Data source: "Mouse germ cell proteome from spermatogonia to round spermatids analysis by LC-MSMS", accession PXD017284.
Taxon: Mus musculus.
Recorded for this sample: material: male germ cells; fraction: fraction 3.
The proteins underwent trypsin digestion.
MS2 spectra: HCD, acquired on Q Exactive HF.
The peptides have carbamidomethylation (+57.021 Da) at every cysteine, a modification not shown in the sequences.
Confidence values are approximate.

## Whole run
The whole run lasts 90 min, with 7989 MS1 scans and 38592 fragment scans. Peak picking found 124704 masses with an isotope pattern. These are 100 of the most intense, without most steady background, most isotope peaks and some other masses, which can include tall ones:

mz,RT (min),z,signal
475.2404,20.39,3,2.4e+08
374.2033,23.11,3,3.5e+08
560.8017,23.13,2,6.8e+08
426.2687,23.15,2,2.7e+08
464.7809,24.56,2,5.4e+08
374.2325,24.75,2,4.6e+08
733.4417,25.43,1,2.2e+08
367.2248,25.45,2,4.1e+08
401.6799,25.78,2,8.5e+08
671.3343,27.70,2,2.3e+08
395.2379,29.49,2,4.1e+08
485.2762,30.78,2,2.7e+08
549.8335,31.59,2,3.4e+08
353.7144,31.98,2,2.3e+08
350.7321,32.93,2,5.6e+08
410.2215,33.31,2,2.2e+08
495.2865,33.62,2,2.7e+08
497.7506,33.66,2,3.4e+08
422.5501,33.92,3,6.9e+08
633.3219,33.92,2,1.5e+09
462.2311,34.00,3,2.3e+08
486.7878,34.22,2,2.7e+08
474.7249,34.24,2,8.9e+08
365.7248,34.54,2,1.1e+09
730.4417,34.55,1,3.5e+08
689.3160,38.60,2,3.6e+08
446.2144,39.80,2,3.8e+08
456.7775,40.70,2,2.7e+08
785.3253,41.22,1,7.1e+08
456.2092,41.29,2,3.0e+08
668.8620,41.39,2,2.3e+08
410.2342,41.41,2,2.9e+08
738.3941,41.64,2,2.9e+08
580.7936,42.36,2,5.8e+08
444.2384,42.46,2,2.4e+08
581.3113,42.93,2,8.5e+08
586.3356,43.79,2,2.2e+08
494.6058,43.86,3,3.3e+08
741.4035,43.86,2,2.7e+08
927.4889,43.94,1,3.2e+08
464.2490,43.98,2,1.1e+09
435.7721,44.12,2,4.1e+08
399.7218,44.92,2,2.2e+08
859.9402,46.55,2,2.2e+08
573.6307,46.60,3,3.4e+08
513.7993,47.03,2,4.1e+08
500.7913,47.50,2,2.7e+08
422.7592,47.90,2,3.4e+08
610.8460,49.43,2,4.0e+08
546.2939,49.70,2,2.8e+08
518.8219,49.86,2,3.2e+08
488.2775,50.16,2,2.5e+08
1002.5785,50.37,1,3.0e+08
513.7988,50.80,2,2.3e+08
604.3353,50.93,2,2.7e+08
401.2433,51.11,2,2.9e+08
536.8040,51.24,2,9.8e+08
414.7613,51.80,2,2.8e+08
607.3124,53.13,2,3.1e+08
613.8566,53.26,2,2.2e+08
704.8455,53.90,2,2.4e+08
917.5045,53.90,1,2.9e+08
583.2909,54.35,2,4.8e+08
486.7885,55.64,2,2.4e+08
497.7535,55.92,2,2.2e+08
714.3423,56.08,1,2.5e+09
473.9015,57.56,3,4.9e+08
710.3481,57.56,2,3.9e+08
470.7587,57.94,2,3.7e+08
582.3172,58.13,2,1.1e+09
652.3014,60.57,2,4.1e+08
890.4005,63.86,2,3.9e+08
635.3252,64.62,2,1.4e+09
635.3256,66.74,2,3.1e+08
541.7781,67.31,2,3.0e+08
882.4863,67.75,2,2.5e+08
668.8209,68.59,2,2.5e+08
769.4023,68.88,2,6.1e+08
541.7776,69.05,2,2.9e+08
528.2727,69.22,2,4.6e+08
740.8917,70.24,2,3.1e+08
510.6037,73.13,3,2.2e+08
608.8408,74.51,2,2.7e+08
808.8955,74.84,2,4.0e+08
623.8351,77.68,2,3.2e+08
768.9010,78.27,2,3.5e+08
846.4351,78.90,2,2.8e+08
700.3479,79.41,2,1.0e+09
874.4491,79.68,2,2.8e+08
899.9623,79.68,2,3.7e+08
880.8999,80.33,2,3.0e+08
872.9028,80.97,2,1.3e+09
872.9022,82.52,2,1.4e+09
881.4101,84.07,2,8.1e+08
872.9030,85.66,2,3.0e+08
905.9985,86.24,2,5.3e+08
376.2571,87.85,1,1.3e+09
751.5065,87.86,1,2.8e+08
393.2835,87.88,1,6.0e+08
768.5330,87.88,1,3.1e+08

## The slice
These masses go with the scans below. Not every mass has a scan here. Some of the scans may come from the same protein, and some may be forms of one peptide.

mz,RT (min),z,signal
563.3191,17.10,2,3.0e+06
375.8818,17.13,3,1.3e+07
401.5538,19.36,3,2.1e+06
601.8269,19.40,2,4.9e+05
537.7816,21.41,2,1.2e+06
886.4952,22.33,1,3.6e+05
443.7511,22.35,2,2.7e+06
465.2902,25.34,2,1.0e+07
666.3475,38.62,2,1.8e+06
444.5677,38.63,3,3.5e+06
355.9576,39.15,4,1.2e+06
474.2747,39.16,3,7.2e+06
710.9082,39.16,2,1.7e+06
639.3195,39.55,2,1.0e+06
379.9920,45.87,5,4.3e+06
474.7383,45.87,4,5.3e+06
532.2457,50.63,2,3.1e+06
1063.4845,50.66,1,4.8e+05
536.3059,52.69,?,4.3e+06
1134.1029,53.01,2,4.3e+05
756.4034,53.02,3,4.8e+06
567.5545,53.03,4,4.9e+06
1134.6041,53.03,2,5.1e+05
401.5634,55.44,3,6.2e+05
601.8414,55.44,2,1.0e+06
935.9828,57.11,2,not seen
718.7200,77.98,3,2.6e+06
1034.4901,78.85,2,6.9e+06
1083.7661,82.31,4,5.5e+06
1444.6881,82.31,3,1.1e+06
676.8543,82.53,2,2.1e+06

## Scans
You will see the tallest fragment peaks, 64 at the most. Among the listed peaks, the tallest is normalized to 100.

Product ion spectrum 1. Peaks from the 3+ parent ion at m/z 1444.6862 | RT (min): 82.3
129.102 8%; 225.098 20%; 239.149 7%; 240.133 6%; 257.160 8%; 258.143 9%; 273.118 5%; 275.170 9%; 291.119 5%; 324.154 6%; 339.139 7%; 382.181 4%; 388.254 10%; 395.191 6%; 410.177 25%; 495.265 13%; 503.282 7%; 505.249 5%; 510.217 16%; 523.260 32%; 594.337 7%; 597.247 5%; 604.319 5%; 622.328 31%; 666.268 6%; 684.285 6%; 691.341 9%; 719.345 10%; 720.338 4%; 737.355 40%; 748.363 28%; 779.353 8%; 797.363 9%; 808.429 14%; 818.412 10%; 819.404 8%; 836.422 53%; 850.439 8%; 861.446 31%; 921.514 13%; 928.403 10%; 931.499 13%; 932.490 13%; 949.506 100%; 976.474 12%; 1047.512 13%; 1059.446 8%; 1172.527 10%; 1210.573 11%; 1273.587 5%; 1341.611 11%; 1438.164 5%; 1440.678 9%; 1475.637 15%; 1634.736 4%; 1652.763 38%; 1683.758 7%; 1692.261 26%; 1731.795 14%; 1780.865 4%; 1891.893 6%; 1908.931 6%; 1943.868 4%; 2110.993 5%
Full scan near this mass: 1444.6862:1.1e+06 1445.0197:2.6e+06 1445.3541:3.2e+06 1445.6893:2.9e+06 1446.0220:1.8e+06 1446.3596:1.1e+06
Fragment annotation: 275.17 (y2); 388.25 (y3); 503.28 (y4); 691.34 (y6); 748.36 (y7); 861.45 (y8); 976.47 (y9); 1047.51 (y10); 1210.57 (y11); 1341.61 (y12); 1440.68 (y13); 1652.76 (y15); 1780.87 (y16); 1692.26 (y31²⁺); 225.10 (b2); 339.14 (b3); 410.18 (b4); 523.26 (b5); 622.33 (b6); 737.36 (b7); 836.42 (b8); 949.51 (b9); 129.10 (y1-H2O); 257.16 (y2-H2O); 258.14 (y2-NH3); 1634.74 (y15-H2O); 1891.89 (y17-NH3); 1683.76 (y31-NH3²⁺); 505.25 (b5-H2O); 604.32 (b6-H2O); 719.35 (b7-H2O); 818.41 (b8-H2O); 819.40 (b8-NH3); 931.50 (b9-H2O); 1438.16 (b27-NH3²⁺); 382.18 (a4); 495.27 (a5); 594.34 (a6); 808.43 (a8); 921.51 (a9); 273.12 (internal-SNA); 324.15 (internal-PPE); 395.19 (internal-PPEA); 510.22 (internal-PPEAD); 597.25 (internal-PPEADS)
Leading candidate: HSNALVDVLPPEADSSIMMLTSDQKPDVMYADIGGMDIQK - almost certain, 99%

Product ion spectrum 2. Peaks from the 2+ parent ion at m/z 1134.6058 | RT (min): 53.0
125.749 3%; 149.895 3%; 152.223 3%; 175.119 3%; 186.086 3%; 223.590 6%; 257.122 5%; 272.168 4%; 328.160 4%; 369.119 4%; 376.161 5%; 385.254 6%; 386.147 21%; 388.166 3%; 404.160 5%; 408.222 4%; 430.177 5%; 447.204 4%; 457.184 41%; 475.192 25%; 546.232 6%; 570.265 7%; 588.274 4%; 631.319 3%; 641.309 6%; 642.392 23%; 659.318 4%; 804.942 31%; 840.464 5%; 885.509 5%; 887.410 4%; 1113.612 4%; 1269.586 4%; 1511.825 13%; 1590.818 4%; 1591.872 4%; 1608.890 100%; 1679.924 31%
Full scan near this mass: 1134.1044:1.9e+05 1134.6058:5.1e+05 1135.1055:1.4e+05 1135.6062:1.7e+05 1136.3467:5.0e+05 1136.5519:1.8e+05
Fragment annotation: 175.12 (y1); 272.17 (y2); 385.25 (y3); 642.39 (y5); 885.51 (y7); 1113.61 (y9); 1511.83 (y13); 1608.89 (y14); 804.94 (y14²⁺); 1679.92 (y15); 840.46 (y15²⁺); 404.16 (b5); 475.19 (b6); 588.27 (b7); 659.32 (b8); 1591.87 (y14-NH3); 386.15 (b5-H2O); 457.18 (b6-H2O); 570.27 (b7-H2O); 641.31 (b8-H2O); 376.16 (a5); 631.32 (a8); 186.09 (internal-GGA); 257.12 (internal-GGAA)
Leading candidate: SMGGAAIAPPTSLVEKDKELPR with an M+1 precursor - almost certain, 99%

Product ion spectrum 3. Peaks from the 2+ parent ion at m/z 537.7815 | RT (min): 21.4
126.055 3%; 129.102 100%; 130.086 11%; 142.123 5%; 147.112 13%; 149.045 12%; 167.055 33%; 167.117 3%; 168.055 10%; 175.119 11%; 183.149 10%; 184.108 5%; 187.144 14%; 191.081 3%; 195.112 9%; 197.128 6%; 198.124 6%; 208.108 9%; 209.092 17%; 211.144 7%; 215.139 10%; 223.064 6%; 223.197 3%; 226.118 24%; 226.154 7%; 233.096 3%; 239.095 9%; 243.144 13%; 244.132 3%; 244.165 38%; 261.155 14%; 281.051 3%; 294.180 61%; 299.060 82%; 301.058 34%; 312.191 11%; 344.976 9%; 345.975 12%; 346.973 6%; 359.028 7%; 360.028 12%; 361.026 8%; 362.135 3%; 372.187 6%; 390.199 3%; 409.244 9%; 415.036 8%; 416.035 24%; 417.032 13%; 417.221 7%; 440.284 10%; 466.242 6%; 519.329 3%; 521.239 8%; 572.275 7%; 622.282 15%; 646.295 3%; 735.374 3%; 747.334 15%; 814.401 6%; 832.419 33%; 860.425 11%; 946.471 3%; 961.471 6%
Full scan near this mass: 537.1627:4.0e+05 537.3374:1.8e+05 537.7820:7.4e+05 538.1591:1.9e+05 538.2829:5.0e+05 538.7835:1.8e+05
Fragment annotation: 147.11 (y1); 261.16 (y2); 390.20 (y3); 521.24 (y4); 622.28 (y5); 735.37 (y6); 832.42 (y7); 946.47 (y8); 243.14 (b2); 814.40 (b7); 129.10 (y1-H2O); 130.09 (y1-NH3); 244.13 (y2-NH3); 372.19 (y3-H2O); 226.12 (b2-NH3)
Leading candidate: KNPLTMENK - almost certain, 99%

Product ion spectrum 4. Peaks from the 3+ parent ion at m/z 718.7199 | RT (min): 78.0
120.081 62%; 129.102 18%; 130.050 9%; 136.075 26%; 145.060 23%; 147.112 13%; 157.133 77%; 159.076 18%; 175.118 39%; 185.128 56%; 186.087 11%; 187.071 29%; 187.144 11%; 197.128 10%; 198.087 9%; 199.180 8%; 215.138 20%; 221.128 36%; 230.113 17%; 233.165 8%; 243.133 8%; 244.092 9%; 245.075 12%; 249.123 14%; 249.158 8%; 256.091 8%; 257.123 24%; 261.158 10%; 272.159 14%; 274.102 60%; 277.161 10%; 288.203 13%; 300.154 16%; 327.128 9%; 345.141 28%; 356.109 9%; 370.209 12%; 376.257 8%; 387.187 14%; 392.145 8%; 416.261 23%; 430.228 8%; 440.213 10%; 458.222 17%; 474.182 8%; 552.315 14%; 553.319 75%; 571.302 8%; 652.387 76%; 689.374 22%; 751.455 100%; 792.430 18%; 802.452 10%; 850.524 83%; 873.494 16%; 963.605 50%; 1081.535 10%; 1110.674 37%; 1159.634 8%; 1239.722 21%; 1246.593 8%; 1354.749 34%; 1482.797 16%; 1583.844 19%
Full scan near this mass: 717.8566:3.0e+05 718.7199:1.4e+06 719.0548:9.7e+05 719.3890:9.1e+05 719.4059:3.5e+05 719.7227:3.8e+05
Fragment annotation: 175.12 (y1); 288.20 (y2); 416.26 (y3); 553.32 (y4); 277.16 (y4²⁺); 652.39 (y5); 751.46 (y6); 850.52 (y7); 963.61 (y8); 1110.67 (y9); 1239.72 (y10); 1354.75 (y11); 1482.80 (y12); 1583.84 (y13); 792.43 (y13²⁺); 185.13 (b2); 272.16 (b3); 458.22 (b5); 571.30 (b6); 440.21 (b5-H2O); 157.13 (a2); 430.23 (a5); 145.06 (internal-SG); 159.08 (internal-AS); 187.07 (internal-GE); 187.14 (internal-IT-CO); 197.13 (internal-IT-H2O); 215.14 (internal-IT); 230.11 (internal-TQ); 233.17 (internal-FL-CO); 243.13 (internal-EI); 244.09 (internal-QD); 245.08 (internal-DE); 256.09 (internal-SGE-H2O); 261.16 (internal-FL); 274.10 (internal-SGE); 300.15 (internal-GEI); 327.13 (internal-TQD-H2O); 345.14 (internal-TQD); 387.19 (internal-SGEI); 392.15 (internal-DEF); 474.18 (internal-TQDE); 120.08 (immonium F)
Leading candidate: LASGEITQDEFLVVVHQIR - almost certain, 99%

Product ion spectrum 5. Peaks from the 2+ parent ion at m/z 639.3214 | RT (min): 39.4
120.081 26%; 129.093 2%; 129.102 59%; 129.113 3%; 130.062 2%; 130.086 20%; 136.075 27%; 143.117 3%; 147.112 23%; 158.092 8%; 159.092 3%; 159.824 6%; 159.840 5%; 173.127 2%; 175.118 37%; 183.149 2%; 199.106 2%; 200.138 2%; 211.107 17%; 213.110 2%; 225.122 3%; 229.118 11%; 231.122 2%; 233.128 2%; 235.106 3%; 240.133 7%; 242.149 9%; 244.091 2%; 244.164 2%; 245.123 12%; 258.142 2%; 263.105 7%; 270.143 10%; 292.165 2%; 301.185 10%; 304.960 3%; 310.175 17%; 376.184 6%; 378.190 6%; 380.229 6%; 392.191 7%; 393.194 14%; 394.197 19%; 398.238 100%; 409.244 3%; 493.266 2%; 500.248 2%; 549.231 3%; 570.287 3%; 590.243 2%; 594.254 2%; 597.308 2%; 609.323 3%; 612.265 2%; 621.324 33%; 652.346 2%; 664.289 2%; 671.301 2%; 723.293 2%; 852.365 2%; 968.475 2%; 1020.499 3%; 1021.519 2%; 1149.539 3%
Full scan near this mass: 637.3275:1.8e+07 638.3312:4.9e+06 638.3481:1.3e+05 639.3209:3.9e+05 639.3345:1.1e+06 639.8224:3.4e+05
Fragment annotation: nothing assigned
Leading candidate: no reliable match

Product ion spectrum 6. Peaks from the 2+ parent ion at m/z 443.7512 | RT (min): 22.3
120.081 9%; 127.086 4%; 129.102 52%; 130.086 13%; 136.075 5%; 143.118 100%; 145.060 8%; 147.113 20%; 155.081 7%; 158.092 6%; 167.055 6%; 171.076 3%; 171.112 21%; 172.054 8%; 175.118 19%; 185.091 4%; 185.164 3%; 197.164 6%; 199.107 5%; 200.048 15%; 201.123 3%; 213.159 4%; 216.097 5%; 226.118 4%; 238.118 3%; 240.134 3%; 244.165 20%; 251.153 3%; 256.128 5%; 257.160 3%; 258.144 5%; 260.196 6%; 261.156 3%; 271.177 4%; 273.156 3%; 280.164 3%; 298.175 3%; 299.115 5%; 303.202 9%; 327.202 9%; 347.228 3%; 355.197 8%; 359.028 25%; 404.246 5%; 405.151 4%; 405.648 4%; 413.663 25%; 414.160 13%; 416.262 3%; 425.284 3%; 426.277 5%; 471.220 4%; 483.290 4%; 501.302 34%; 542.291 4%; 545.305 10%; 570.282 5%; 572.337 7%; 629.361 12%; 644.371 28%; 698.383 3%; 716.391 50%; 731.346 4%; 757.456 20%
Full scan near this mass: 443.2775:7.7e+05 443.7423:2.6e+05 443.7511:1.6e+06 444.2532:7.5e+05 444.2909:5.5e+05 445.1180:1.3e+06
Fragment annotation: 147.11 (y1); 303.20 (y3); 404.25 (y4); 501.30 (y5); 251.15 (y5²⁺); 572.34 (y6); 629.36 (y7); 716.39 (y8); 171.11 (b2); 258.14 (b3); 129.10 (y1-H2O); 130.09 (y1-NH3); 483.29 (y5-H2O); 698.38 (y8-H2O); 240.13 (b3-H2O); 143.12 (a2); 145.06 (internal-SG); 199.11 (internal-PT); 201.12 (internal-IS); 216.10 (internal-SGA); 226.12 (internal-GAP); 238.12 (internal-PTG-H2O); 256.13 (internal-PTG); 355.20 (internal-PTGV)
Leading candidate: GISGAPTGVK - almost certain, 99%

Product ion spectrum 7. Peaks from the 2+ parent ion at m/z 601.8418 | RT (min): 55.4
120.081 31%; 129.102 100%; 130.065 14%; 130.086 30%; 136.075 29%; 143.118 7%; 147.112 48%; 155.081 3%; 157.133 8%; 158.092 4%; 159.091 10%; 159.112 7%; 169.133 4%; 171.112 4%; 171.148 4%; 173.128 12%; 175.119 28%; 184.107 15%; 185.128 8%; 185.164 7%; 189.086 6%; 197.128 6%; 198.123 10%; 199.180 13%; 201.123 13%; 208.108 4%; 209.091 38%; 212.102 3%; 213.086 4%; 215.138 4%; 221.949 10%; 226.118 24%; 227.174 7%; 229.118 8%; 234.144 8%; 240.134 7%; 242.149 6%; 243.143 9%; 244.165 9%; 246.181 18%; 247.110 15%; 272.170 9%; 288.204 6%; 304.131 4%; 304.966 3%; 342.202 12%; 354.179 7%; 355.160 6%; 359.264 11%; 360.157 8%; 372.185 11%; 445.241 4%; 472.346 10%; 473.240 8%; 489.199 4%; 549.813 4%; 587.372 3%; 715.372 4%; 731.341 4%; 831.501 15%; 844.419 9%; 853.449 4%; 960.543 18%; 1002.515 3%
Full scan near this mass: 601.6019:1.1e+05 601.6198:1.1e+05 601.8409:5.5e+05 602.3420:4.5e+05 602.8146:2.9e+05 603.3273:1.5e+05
Fragment annotation: 147.11 (y1); 246.18 (y2); 359.26 (y3); 472.35 (y4); 587.37 (y5); 831.50 (y7); 960.54 (y8); 243.14 (b2); 372.19 (b3); 731.34 (b6); 844.42 (b7); 129.10 (y1-H2O); 130.09 (y1-NH3); 226.12 (b2-NH3); 354.18 (b3-H2O); 355.16 (b3-NH3); 342.20 (internal-LDI); 360.16 (internal-MLD); 473.24 (internal-MLDI); 489.20 (internal-EMLD)
Leading candidate: NKEMLDILVK - almost certain, 99%

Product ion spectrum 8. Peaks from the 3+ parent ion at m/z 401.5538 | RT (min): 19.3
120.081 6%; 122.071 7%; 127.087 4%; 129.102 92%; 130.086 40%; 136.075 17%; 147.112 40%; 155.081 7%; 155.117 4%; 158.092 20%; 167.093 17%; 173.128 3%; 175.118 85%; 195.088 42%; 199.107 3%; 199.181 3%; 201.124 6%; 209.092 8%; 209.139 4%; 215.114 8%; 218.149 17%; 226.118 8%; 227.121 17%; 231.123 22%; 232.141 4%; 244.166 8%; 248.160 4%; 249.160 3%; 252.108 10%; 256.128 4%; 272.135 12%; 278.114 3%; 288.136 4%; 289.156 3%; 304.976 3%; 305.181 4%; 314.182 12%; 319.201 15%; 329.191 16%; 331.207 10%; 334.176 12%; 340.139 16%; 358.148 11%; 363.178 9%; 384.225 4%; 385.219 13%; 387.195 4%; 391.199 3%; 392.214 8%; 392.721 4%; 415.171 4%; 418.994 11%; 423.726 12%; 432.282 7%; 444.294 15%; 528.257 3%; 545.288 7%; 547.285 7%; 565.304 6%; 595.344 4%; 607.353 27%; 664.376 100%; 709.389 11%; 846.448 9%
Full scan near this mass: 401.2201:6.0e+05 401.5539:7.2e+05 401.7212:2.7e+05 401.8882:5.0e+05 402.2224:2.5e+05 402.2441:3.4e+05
Fragment annotation: 147.11 (y1); 218.15 (y2); 319.20 (y3); 432.28 (y4); 595.34 (y5); 709.39 (y6); 846.45 (y7); 423.73 (y7²⁺); 545.29 (y9²⁺); 129.10 (y1-H2O); 130.09 (y1-NH3); 201.12 (a2); 391.20 (internal-NYL); 415.17 (internal-HNY); 528.26 (internal-HNYL); 136.08 (immonium Y)
Leading candidate: IDKHNYLTAK - almost certain, 99%

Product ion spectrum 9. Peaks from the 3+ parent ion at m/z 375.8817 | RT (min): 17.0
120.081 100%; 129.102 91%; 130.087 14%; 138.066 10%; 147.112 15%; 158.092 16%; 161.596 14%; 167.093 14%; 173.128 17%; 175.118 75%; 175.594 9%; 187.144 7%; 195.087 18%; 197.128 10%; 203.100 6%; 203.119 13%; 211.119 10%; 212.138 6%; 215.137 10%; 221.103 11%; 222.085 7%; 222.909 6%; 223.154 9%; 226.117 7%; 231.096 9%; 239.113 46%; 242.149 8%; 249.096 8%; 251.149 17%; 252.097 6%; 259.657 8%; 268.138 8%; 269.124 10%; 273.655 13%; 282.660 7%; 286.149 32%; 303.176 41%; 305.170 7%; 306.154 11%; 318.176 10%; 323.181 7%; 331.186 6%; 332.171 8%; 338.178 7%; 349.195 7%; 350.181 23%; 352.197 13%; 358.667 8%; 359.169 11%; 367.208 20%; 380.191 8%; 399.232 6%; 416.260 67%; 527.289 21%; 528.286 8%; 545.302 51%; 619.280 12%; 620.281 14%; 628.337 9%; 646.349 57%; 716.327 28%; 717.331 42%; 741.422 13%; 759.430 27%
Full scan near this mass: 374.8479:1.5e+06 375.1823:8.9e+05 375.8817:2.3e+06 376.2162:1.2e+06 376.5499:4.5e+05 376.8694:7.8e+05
Fragment annotation: 175.12 (y1); 303.18 (y2); 416.26 (y3); 545.30 (y4); 646.35 (y5); 759.43 (y6); 367.21 (b3); 158.09 (y1-NH3); 286.15 (y2-NH3); 399.23 (y3-NH3); 527.29 (y4-H2O); 628.34 (y5-H2O); 741.42 (y6-H2O); 212.14 (b2-H2O); 349.20 (b3-H2O); 350.18 (b3-NH3); 175.59 (b3-NH3²⁺); 282.66 (b5-NH3²⁺); 187.14 (internal-LT-CO); 197.13 (internal-LT-H2O); 203.10 (internal-TE-CO); 211.12 (internal-TH-CO); 215.14 (internal-LT); 221.10 (internal-TH-H2O); 223.15 (internal-HL-CO); 231.10 (internal-TE); 239.11 (internal-TH); 242.15 (internal-LQ); 251.15 (internal-HL); 352.20 (internal-THL)
Leading candidate: KTHLTELQR - almost certain, 99%

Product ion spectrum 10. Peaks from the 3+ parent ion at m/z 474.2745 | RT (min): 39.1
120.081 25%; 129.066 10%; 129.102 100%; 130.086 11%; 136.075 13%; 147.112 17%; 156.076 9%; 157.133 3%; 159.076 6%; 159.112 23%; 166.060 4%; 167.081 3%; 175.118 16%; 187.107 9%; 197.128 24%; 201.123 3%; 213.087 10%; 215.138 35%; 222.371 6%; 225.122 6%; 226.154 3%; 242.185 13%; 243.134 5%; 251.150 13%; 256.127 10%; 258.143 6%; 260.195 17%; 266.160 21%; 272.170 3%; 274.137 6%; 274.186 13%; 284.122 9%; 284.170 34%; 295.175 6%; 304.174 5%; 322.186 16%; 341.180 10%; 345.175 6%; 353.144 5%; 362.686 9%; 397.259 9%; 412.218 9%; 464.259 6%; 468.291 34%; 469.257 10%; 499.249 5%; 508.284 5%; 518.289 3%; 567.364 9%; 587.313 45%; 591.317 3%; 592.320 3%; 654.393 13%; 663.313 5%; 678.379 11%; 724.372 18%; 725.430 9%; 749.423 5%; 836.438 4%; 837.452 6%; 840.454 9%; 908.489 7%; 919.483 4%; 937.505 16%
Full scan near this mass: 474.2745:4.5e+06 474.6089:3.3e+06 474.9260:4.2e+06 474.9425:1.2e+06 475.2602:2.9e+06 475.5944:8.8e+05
Fragment annotation: 147.11 (y1); 284.17 (y2); 397.26 (y3); 468.29 (y4); 567.36 (y5); 654.39 (y6); 725.43 (y7); 840.45 (y8); 937.51 (y9); 469.26 (y9²⁺); 243.13 (b2); 129.10 (y1-H2O); 130.09 (y1-NH3); 266.16 (y2-H2O); 412.22 (y8-NH3²⁺); 225.12 (b2-H2O); 678.38 (b6-H2O); 749.42 (b7-H2O); 215.14 (a2); 258.14 (internal-ASV); 284.12 (internal-PN[+0.9840]A); 322.19 (internal-ALH); 341.18 (internal-KPN[+0.9840])
Leading candidate: ELLKPN[+0.9840]ASVALHK - almost certain, 99%

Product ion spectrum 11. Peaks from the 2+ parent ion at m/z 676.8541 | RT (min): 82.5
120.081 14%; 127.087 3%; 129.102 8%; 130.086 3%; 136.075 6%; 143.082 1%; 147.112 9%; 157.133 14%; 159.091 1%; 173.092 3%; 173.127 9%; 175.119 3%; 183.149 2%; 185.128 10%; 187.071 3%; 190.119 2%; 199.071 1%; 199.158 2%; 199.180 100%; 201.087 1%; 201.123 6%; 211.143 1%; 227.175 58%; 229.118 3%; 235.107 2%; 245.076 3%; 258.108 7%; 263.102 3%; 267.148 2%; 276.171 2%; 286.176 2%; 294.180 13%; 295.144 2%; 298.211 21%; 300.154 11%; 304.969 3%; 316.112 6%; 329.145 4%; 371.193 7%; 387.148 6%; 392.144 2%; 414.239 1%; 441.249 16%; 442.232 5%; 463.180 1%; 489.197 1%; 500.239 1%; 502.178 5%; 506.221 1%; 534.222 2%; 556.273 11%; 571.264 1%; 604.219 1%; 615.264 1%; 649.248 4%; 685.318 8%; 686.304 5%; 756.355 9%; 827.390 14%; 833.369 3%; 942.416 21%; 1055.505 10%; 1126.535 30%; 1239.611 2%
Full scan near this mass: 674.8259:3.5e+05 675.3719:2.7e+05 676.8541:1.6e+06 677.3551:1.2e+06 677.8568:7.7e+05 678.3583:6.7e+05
Fragment annotation: 147.11 (y1); 294.18 (y2); 441.25 (y3); 556.27 (y4); 685.32 (y5); 756.36 (y6); 827.39 (y7); 942.42 (y8); 1055.51 (y9); 1126.54 (y10); 1239.61 (y11); 227.18 (b2); 298.21 (b3); 129.10 (y1-H2O); 130.09 (y1-NH3); 276.17 (y2-H2O); 199.18 (a2); 143.08 (internal-AA); 157.13 (internal-IA-CO); 173.09 (internal-AE-CO); 185.13 (internal-IA); 187.07 (internal-DA); 201.09 (internal-AE); 201.12 (internal-LD-CO); 229.12 (internal-LD); 235.11 (internal-DF-CO); 245.08 (internal-ED); 258.11 (internal-DAA); 263.10 (internal-DF); 267.15 (internal-FF-CO); 295.14 (internal-FF); 300.15 (internal-ALD); 316.11 (internal-AED); 371.19 (internal-ALDA); 387.15 (internal-DAAE); 392.14 (internal-EDF); 463.18 (internal-AEDF); 120.08 (immonium F)
Leading candidate: LIALDAAEDFFK - almost certain, 99%

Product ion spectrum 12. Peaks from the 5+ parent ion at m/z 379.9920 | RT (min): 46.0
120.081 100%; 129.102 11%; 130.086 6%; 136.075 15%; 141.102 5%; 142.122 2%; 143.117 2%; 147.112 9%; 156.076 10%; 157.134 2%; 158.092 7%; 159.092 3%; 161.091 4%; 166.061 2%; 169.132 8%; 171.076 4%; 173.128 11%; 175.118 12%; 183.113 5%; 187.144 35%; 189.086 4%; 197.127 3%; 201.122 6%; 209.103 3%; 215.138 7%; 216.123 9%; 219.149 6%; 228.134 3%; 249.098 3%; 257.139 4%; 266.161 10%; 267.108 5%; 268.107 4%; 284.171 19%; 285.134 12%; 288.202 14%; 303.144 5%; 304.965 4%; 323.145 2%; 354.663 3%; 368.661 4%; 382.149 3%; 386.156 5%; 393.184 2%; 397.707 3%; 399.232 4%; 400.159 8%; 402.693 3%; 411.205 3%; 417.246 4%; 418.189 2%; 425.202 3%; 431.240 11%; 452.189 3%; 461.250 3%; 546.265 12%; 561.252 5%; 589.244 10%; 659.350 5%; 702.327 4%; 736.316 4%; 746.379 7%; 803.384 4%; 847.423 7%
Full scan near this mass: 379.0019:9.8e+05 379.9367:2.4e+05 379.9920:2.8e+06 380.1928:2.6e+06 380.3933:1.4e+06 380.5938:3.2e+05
Fragment annotation: 147.11 (y1); 284.17 (y2); 431.24 (y3); 216.12 (y3²⁺); 546.27 (y4); 659.35 (y5); 746.38 (y6); 847.42 (y7); 215.14 (b2); 803.38 (b7); 129.10 (y1-H2O); 130.09 (y1-NH3); 266.16 (y2-H2O); 197.13 (b2-H2O); 393.18 (b7-H2O²⁺); 187.14 (a2); 161.09 (internal-TS-CO); 171.08 (internal-TS-H2O); 173.13 (internal-VT-CO); 183.11 (internal-VT-H2O); 189.09 (internal-TS); 201.12 (internal-VT); 209.10 (internal-AH); 228.13 (internal-LN); 249.10 (internal-HE-H2O); 257.14 (internal-HF-CO); 267.11 (internal-HE); 285.13 (internal-HF); 323.15 (internal-NAH); 400.16 (internal-DFH); 452.19 (internal-NAHE); 120.08 (immonium F)
Leading candidate: TLNAHEHFVTSLDFHK - almost certain, 99%

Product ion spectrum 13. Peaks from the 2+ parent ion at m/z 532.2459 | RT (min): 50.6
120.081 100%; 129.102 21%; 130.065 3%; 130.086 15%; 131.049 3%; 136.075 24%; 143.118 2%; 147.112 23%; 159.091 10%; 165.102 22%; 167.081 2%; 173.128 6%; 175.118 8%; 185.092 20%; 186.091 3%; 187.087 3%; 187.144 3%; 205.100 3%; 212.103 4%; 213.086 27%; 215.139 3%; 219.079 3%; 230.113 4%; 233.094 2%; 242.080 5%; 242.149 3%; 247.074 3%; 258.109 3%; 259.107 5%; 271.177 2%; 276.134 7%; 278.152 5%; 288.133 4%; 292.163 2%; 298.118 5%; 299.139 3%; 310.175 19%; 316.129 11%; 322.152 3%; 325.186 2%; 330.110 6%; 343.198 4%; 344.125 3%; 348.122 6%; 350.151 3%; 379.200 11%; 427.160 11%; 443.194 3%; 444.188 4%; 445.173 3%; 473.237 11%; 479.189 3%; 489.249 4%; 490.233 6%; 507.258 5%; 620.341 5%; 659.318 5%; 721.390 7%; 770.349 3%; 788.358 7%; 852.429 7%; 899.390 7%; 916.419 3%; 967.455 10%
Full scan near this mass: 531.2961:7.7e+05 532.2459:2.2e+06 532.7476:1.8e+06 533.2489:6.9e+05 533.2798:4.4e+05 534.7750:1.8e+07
Fragment annotation: 147.11 (y1); 310.18 (y2); 473.24 (y3); 659.32 (y4); 788.36 (y5); 916.42 (y6); 276.13 (b2); 129.10 (y1-H2O); 130.09 (y1-NH3); 292.16 (y2-H2O); 770.35 (y5-H2O); 899.39 (y6-NH3); 259.11 (b2-NH3); 230.11 (internal-QE-CO); 258.11 (internal-QE); 288.13 (internal-EW-CO); 298.12 (internal-EW-H2O); 316.13 (internal-EW); 322.15 (internal-WY-CO); 350.15 (internal-WY); 444.19 (internal-QEW); 479.19 (internal-EWY); 120.08 (immonium F); 136.08 (immonium Y); 159.09 (immonium W)
Leading candidate: FQEWYYK - almost certain, 99%

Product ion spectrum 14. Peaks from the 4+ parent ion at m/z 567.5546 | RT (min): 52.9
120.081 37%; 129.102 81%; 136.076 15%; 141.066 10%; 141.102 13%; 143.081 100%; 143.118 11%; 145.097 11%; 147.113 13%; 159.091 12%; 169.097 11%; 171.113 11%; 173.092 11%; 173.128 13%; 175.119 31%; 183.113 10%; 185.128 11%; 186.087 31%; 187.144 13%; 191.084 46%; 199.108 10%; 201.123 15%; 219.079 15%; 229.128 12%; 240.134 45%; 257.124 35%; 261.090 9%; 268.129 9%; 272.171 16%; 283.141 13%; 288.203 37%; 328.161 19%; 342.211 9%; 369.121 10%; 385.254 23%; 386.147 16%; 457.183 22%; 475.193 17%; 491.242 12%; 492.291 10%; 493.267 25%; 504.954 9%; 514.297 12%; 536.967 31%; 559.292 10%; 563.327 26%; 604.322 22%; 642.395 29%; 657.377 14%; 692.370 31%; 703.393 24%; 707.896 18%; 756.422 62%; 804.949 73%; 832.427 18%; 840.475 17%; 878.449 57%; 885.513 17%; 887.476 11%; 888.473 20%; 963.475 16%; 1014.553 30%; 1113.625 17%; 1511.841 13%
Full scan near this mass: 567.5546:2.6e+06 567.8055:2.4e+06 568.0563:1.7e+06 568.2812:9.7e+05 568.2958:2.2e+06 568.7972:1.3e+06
Fragment annotation: 175.12 (y1); 272.17 (y2); 385.25 (y3); 514.30 (y4); 642.40 (y5); 885.51 (y7); 1014.55 (y8); 1113.63 (y9); 657.38 (y11²⁺); 707.90 (y12²⁺); 1511.84 (y13); 756.42 (y13²⁺); 804.95 (y14²⁺); 536.97 (y14³⁺); 840.48 (y15²⁺); 219.08 (b2); 475.19 (b6); 386.15 (b5-H2O); 457.18 (b6-H2O); 191.08 (a2); 186.09 (internal-GGA); 257.12 (internal-GGAA)
Leading candidate: SMGGAAIAPPTSLVEKDKELPR - almost certain, 99%

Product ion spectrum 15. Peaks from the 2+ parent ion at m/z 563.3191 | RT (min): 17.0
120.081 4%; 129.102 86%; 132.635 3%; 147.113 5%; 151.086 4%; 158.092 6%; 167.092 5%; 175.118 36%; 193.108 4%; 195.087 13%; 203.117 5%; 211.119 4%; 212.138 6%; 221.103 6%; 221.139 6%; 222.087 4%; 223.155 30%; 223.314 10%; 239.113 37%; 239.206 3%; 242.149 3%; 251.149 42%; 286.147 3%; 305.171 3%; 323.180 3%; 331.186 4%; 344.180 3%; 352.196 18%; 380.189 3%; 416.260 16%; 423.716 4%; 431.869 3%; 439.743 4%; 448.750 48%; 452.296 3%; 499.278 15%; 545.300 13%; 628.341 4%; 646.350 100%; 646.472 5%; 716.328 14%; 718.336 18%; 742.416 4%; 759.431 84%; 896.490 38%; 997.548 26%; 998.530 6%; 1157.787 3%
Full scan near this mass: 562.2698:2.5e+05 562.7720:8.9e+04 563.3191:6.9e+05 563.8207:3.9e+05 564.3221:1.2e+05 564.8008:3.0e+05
The same neutral mass as scan 9, in a different charge state and at about the same time. Recurring here: that scan's y1, y3, y4, y5 and y6.
Fragment annotation: 175.12 (y1); 416.26 (y3); 545.30 (y4); 646.35 (y5); 759.43 (y6); 896.49 (y7); 448.75 (y7²⁺); 997.55 (y8); 499.28 (y8²⁺); 158.09 (y1-NH3); 286.15 (y2-NH3); 628.34 (y5-H2O); 439.74 (y7-H2O²⁺); 212.14 (b2-H2O); 211.12 (internal-TH-CO); 221.10 (internal-TH-H2O); 223.16 (internal-HL-CO); 239.11 (internal-TH); 242.15 (internal-LQ); 251.15 (internal-HL); 344.18 (internal-LTE); 352.20 (internal-THL)
Leading candidate: KTHLTELQR - almost certain, 99%

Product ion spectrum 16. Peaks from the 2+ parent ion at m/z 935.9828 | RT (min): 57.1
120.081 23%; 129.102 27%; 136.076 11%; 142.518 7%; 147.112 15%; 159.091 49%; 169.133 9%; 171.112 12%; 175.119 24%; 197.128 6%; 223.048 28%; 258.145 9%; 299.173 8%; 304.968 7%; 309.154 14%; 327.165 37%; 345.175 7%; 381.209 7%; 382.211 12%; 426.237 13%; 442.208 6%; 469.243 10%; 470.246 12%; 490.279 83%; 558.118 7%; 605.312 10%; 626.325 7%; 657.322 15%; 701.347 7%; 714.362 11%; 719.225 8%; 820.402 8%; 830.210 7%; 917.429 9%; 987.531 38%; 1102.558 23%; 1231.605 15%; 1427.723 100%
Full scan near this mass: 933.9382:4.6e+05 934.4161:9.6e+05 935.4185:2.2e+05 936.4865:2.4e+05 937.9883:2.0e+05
Fragment annotation: 175.12 (y1); 626.33 (y6); 987.53 (y9); 1102.56 (y10); 1231.61 (y11); 1427.72 (y13); 714.36 (y13²⁺); 171.11 (b2); 258.15 (b3); 345.18 (b4); 657.32 (y12-NH3²⁺); 327.17 (b4-H2O); 426.24 (b5-H2O); 169.13 (internal-VP-CO); 197.13 (internal-VP); 120.08 (immonium F)
Leading candidate: VASSVPVEN[+0.9840]FTIHGGLSR - almost certain, 99%

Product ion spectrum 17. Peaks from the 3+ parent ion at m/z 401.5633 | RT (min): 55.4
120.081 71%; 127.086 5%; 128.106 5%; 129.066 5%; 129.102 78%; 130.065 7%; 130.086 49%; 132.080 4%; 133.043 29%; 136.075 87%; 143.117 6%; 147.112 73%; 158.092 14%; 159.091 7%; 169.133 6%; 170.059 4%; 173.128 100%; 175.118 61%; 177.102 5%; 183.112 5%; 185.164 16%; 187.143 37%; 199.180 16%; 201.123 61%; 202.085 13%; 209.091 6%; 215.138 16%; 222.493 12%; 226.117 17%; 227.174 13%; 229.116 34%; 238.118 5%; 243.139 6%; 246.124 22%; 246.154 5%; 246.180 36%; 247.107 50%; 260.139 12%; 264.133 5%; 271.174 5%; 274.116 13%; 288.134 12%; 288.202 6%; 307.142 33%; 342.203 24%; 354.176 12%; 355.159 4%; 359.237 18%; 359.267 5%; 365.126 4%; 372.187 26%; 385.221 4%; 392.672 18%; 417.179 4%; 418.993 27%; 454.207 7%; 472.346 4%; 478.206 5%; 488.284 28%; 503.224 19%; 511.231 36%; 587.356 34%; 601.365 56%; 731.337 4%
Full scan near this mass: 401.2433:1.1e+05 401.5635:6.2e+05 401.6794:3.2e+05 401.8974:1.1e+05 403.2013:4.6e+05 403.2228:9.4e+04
Same neutral mass as scan 7, at another charge and at about the same time. The peaks in common include scan 7's b3, b6, y1, y2, y3 and y4.
Fragment annotation: 147.11 (y1); 246.18 (y2); 359.27 (y3); 472.35 (y4); 372.19 (b3); 503.22 (b4); 731.34 (b6); 129.10 (y1-H2O); 130.09 (y1-NH3); 226.12 (b2-NH3); 354.18 (b3-H2O); 355.16 (b3-NH3)
Leading candidate: NKEMLDILVK - almost certain, 99%

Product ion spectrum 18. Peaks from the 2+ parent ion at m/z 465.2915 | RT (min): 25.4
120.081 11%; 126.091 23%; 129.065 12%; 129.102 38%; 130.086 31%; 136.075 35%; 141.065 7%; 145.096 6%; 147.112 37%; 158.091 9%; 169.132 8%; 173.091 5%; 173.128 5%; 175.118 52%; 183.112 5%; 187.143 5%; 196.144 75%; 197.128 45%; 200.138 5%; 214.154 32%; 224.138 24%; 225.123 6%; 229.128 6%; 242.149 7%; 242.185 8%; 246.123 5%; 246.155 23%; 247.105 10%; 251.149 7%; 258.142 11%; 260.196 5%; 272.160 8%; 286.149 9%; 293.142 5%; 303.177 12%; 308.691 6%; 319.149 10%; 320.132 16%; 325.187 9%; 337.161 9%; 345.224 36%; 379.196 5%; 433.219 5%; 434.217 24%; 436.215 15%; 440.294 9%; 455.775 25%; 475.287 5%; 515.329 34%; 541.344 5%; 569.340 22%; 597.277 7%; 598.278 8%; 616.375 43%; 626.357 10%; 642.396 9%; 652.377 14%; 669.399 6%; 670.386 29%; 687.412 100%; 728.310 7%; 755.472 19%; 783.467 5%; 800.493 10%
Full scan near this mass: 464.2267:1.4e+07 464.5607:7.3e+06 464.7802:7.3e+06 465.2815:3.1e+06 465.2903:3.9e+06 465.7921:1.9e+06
Fragment annotation: 147.11 (y1); 260.20 (y2); 440.29 (b4); 569.34 (b5); 670.39 (b6); 783.47 (b7); 129.10 (y1-H2O); 130.09 (y1-NH3); 242.19 (y2-H2O); 755.47 (y7-H2O); 652.38 (b6-H2O); 541.34 (a5); 642.40 (a6)
Leading candidate: RAVLETIK - more likely than not, 70%

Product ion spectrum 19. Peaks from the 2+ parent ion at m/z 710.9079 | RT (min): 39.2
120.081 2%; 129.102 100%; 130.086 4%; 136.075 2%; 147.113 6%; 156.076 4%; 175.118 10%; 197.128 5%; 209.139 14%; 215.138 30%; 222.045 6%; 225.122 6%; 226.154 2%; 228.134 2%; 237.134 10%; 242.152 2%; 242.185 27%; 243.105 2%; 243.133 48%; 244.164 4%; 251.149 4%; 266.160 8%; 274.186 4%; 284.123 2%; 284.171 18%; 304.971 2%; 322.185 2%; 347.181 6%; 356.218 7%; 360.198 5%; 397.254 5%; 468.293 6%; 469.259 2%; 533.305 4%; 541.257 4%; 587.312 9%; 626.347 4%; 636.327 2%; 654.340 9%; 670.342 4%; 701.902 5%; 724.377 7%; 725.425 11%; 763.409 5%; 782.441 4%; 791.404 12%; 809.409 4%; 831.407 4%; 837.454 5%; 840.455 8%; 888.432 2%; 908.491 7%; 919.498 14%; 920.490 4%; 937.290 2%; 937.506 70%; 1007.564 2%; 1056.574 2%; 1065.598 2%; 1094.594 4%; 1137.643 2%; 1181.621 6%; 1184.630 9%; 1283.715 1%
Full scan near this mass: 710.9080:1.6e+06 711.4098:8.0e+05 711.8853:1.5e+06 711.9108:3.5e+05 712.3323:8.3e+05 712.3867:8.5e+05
The same neutral mass as scan 10, in a different charge state and at about the same time. The peaks in common include that scan's y1, y2, y3, y4, y7, y8, y9 and y9²⁺.
Fragment annotation: 147.11 (y1); 284.17 (y2); 397.25 (y3); 468.29 (y4); 725.43 (y7); 840.46 (y8); 937.51 (y9); 469.26 (y9²⁺); 1065.60 (y10); 533.31 (y10²⁺); 243.13 (b2); 356.22 (b3); 1137.64 (b11); 129.10 (y1-H2O); 130.09 (y1-NH3); 266.16 (y2-H2O); 919.50 (y9-H2O); 920.49 (y9-NH3); 225.12 (b2-H2O); 215.14 (a2); 701.90 (prec-H2O²⁺); 226.15 (internal-KP); 242.19 (internal-LK); 251.15 (internal-LH); 284.12 (internal-PN[+0.9840]A); 322.19 (internal-ALH); 541.26 (internal-PN[+0.9840]ASVA)
Leading candidate: ELLKPN[+0.9840]ASVALHK - almost certain, 99%

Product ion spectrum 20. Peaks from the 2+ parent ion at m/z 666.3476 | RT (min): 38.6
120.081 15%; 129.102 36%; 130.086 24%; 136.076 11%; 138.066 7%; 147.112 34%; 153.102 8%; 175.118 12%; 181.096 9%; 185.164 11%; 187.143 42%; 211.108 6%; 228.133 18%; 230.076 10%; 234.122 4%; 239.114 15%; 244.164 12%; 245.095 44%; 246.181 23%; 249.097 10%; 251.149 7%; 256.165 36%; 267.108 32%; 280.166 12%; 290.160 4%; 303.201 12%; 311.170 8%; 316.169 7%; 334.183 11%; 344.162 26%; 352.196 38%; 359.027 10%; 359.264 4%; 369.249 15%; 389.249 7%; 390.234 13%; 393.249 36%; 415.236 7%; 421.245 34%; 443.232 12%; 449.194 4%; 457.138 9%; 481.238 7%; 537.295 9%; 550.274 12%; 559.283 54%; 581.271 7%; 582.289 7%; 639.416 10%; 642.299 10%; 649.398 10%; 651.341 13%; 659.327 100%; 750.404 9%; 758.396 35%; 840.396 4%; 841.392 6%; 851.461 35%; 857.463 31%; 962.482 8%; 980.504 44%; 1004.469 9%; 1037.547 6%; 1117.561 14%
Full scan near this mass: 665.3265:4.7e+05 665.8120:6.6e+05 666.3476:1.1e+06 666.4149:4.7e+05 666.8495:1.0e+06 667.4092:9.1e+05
Fragment annotation: 147.11 (y1); 246.18 (y2); 303.20 (y3); 390.23 (y4); 537.30 (y5); 651.34 (y6); 750.40 (y7); 851.46 (y8); 980.50 (y9); 1117.56 (y10); 559.28 (y10²⁺); 352.20 (b3); 481.24 (b4); 582.29 (b5); 129.10 (y1-H2O); 130.09 (y1-NH3); 962.48 (y9-H2O); 550.27 (y10-H2O²⁺); 334.18 (b3-H2O); 187.14 (a2); 120.08 (immonium F)
Leading candidate: TLHETVNFSGVK - almost certain, 99%

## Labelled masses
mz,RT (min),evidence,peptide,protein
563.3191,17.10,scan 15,KTHLTELQR,Ogdh
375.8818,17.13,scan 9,KTHLTELQR,Ogdh
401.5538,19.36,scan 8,IDKHNYLTAK,Atad2b
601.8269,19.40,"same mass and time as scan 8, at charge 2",IDKHNYLTAK,Atad2b
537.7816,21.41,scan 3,KNPLTMENK,Zmym2
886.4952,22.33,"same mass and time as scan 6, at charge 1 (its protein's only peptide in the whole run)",GISGAPTGVK,Ercc6 (rests on one peptide)
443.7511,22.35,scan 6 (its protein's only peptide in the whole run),GISGAPTGVK,Ercc6 (rests on one peptide)
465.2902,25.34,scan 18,RAVLETIK (uncertain),"Rrp12, if the peptide is right"
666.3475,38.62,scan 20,TLHETVNFSGVK,Zmym2
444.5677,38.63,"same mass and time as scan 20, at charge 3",TLHETVNFSGVK,Zmym2
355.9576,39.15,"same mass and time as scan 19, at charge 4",ELLKPN[+0.9840]ASVALHK,Psmc4
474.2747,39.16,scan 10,ELLKPN[+0.9840]ASVALHK,Psmc4
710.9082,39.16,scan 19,ELLKPN[+0.9840]ASVALHK,Psmc4
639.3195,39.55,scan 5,unknown,-
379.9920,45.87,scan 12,TLNAHEHFVTSLDFHK,Pafah1b1
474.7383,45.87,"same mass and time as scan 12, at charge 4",TLNAHEHFVTSLDFHK,Pafah1b1
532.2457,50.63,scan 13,FQEWYYK,Zmym2
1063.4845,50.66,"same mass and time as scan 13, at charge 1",FQEWYYK,Zmym2
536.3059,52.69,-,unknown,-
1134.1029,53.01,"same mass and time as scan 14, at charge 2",SMGGAAIAPPTSLVEKDKELPR,Rbm17
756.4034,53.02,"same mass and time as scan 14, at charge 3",SMGGAAIAPPTSLVEKDKELPR,Rbm17
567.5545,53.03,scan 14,SMGGAAIAPPTSLVEKDKELPR,Rbm17
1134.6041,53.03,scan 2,SMGGAAIAPPTSLVEKDKELPR with an M+1 precursor,Rbm17
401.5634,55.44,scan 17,NKEMLDILVK,Arhgap10
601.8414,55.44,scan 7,NKEMLDILVK,Arhgap10
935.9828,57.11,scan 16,VASSVPVEN[+0.9840]FTIHGGLSR,Ogdh
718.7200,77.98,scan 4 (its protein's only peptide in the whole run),LASGEITQDEFLVVVHQIR,Pcf11 (rests on one peptide)
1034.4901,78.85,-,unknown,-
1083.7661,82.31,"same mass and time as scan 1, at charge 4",HSNALVDVLPPEADSSIMMLTSDQKPDVMYADIGGMDIQK,Psmc4
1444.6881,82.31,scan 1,HSNALVDVLPPEADSSIMMLTSDQKPDVMYADIGGMDIQK,Psmc4
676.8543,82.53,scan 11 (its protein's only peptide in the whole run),LIALDAAEDFFK,Mreg (rests on one peptide)

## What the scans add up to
- Scans 1, 10 and 19: 2 peptides of 26S proteasome regulatory subunit 6B (Psmc4, P54775). These scans cover residues 122-174 of its 418 residues.
- Scans 3, 13 and 20: 3 peptides of Zinc finger MYM-type protein 2 (Zmym2, Q9CU65). These scans cover residues 688-699, 757-763 and 1248-1256 of its 1376 residues.
- Scans 9, 15 and 16: 2 peptides of 2-oxoglutarate dehydrogenase complex component E1 (Ogdh, Q60597). These scans cover residues 620-637 and 1000-1008 of its 1023 residues.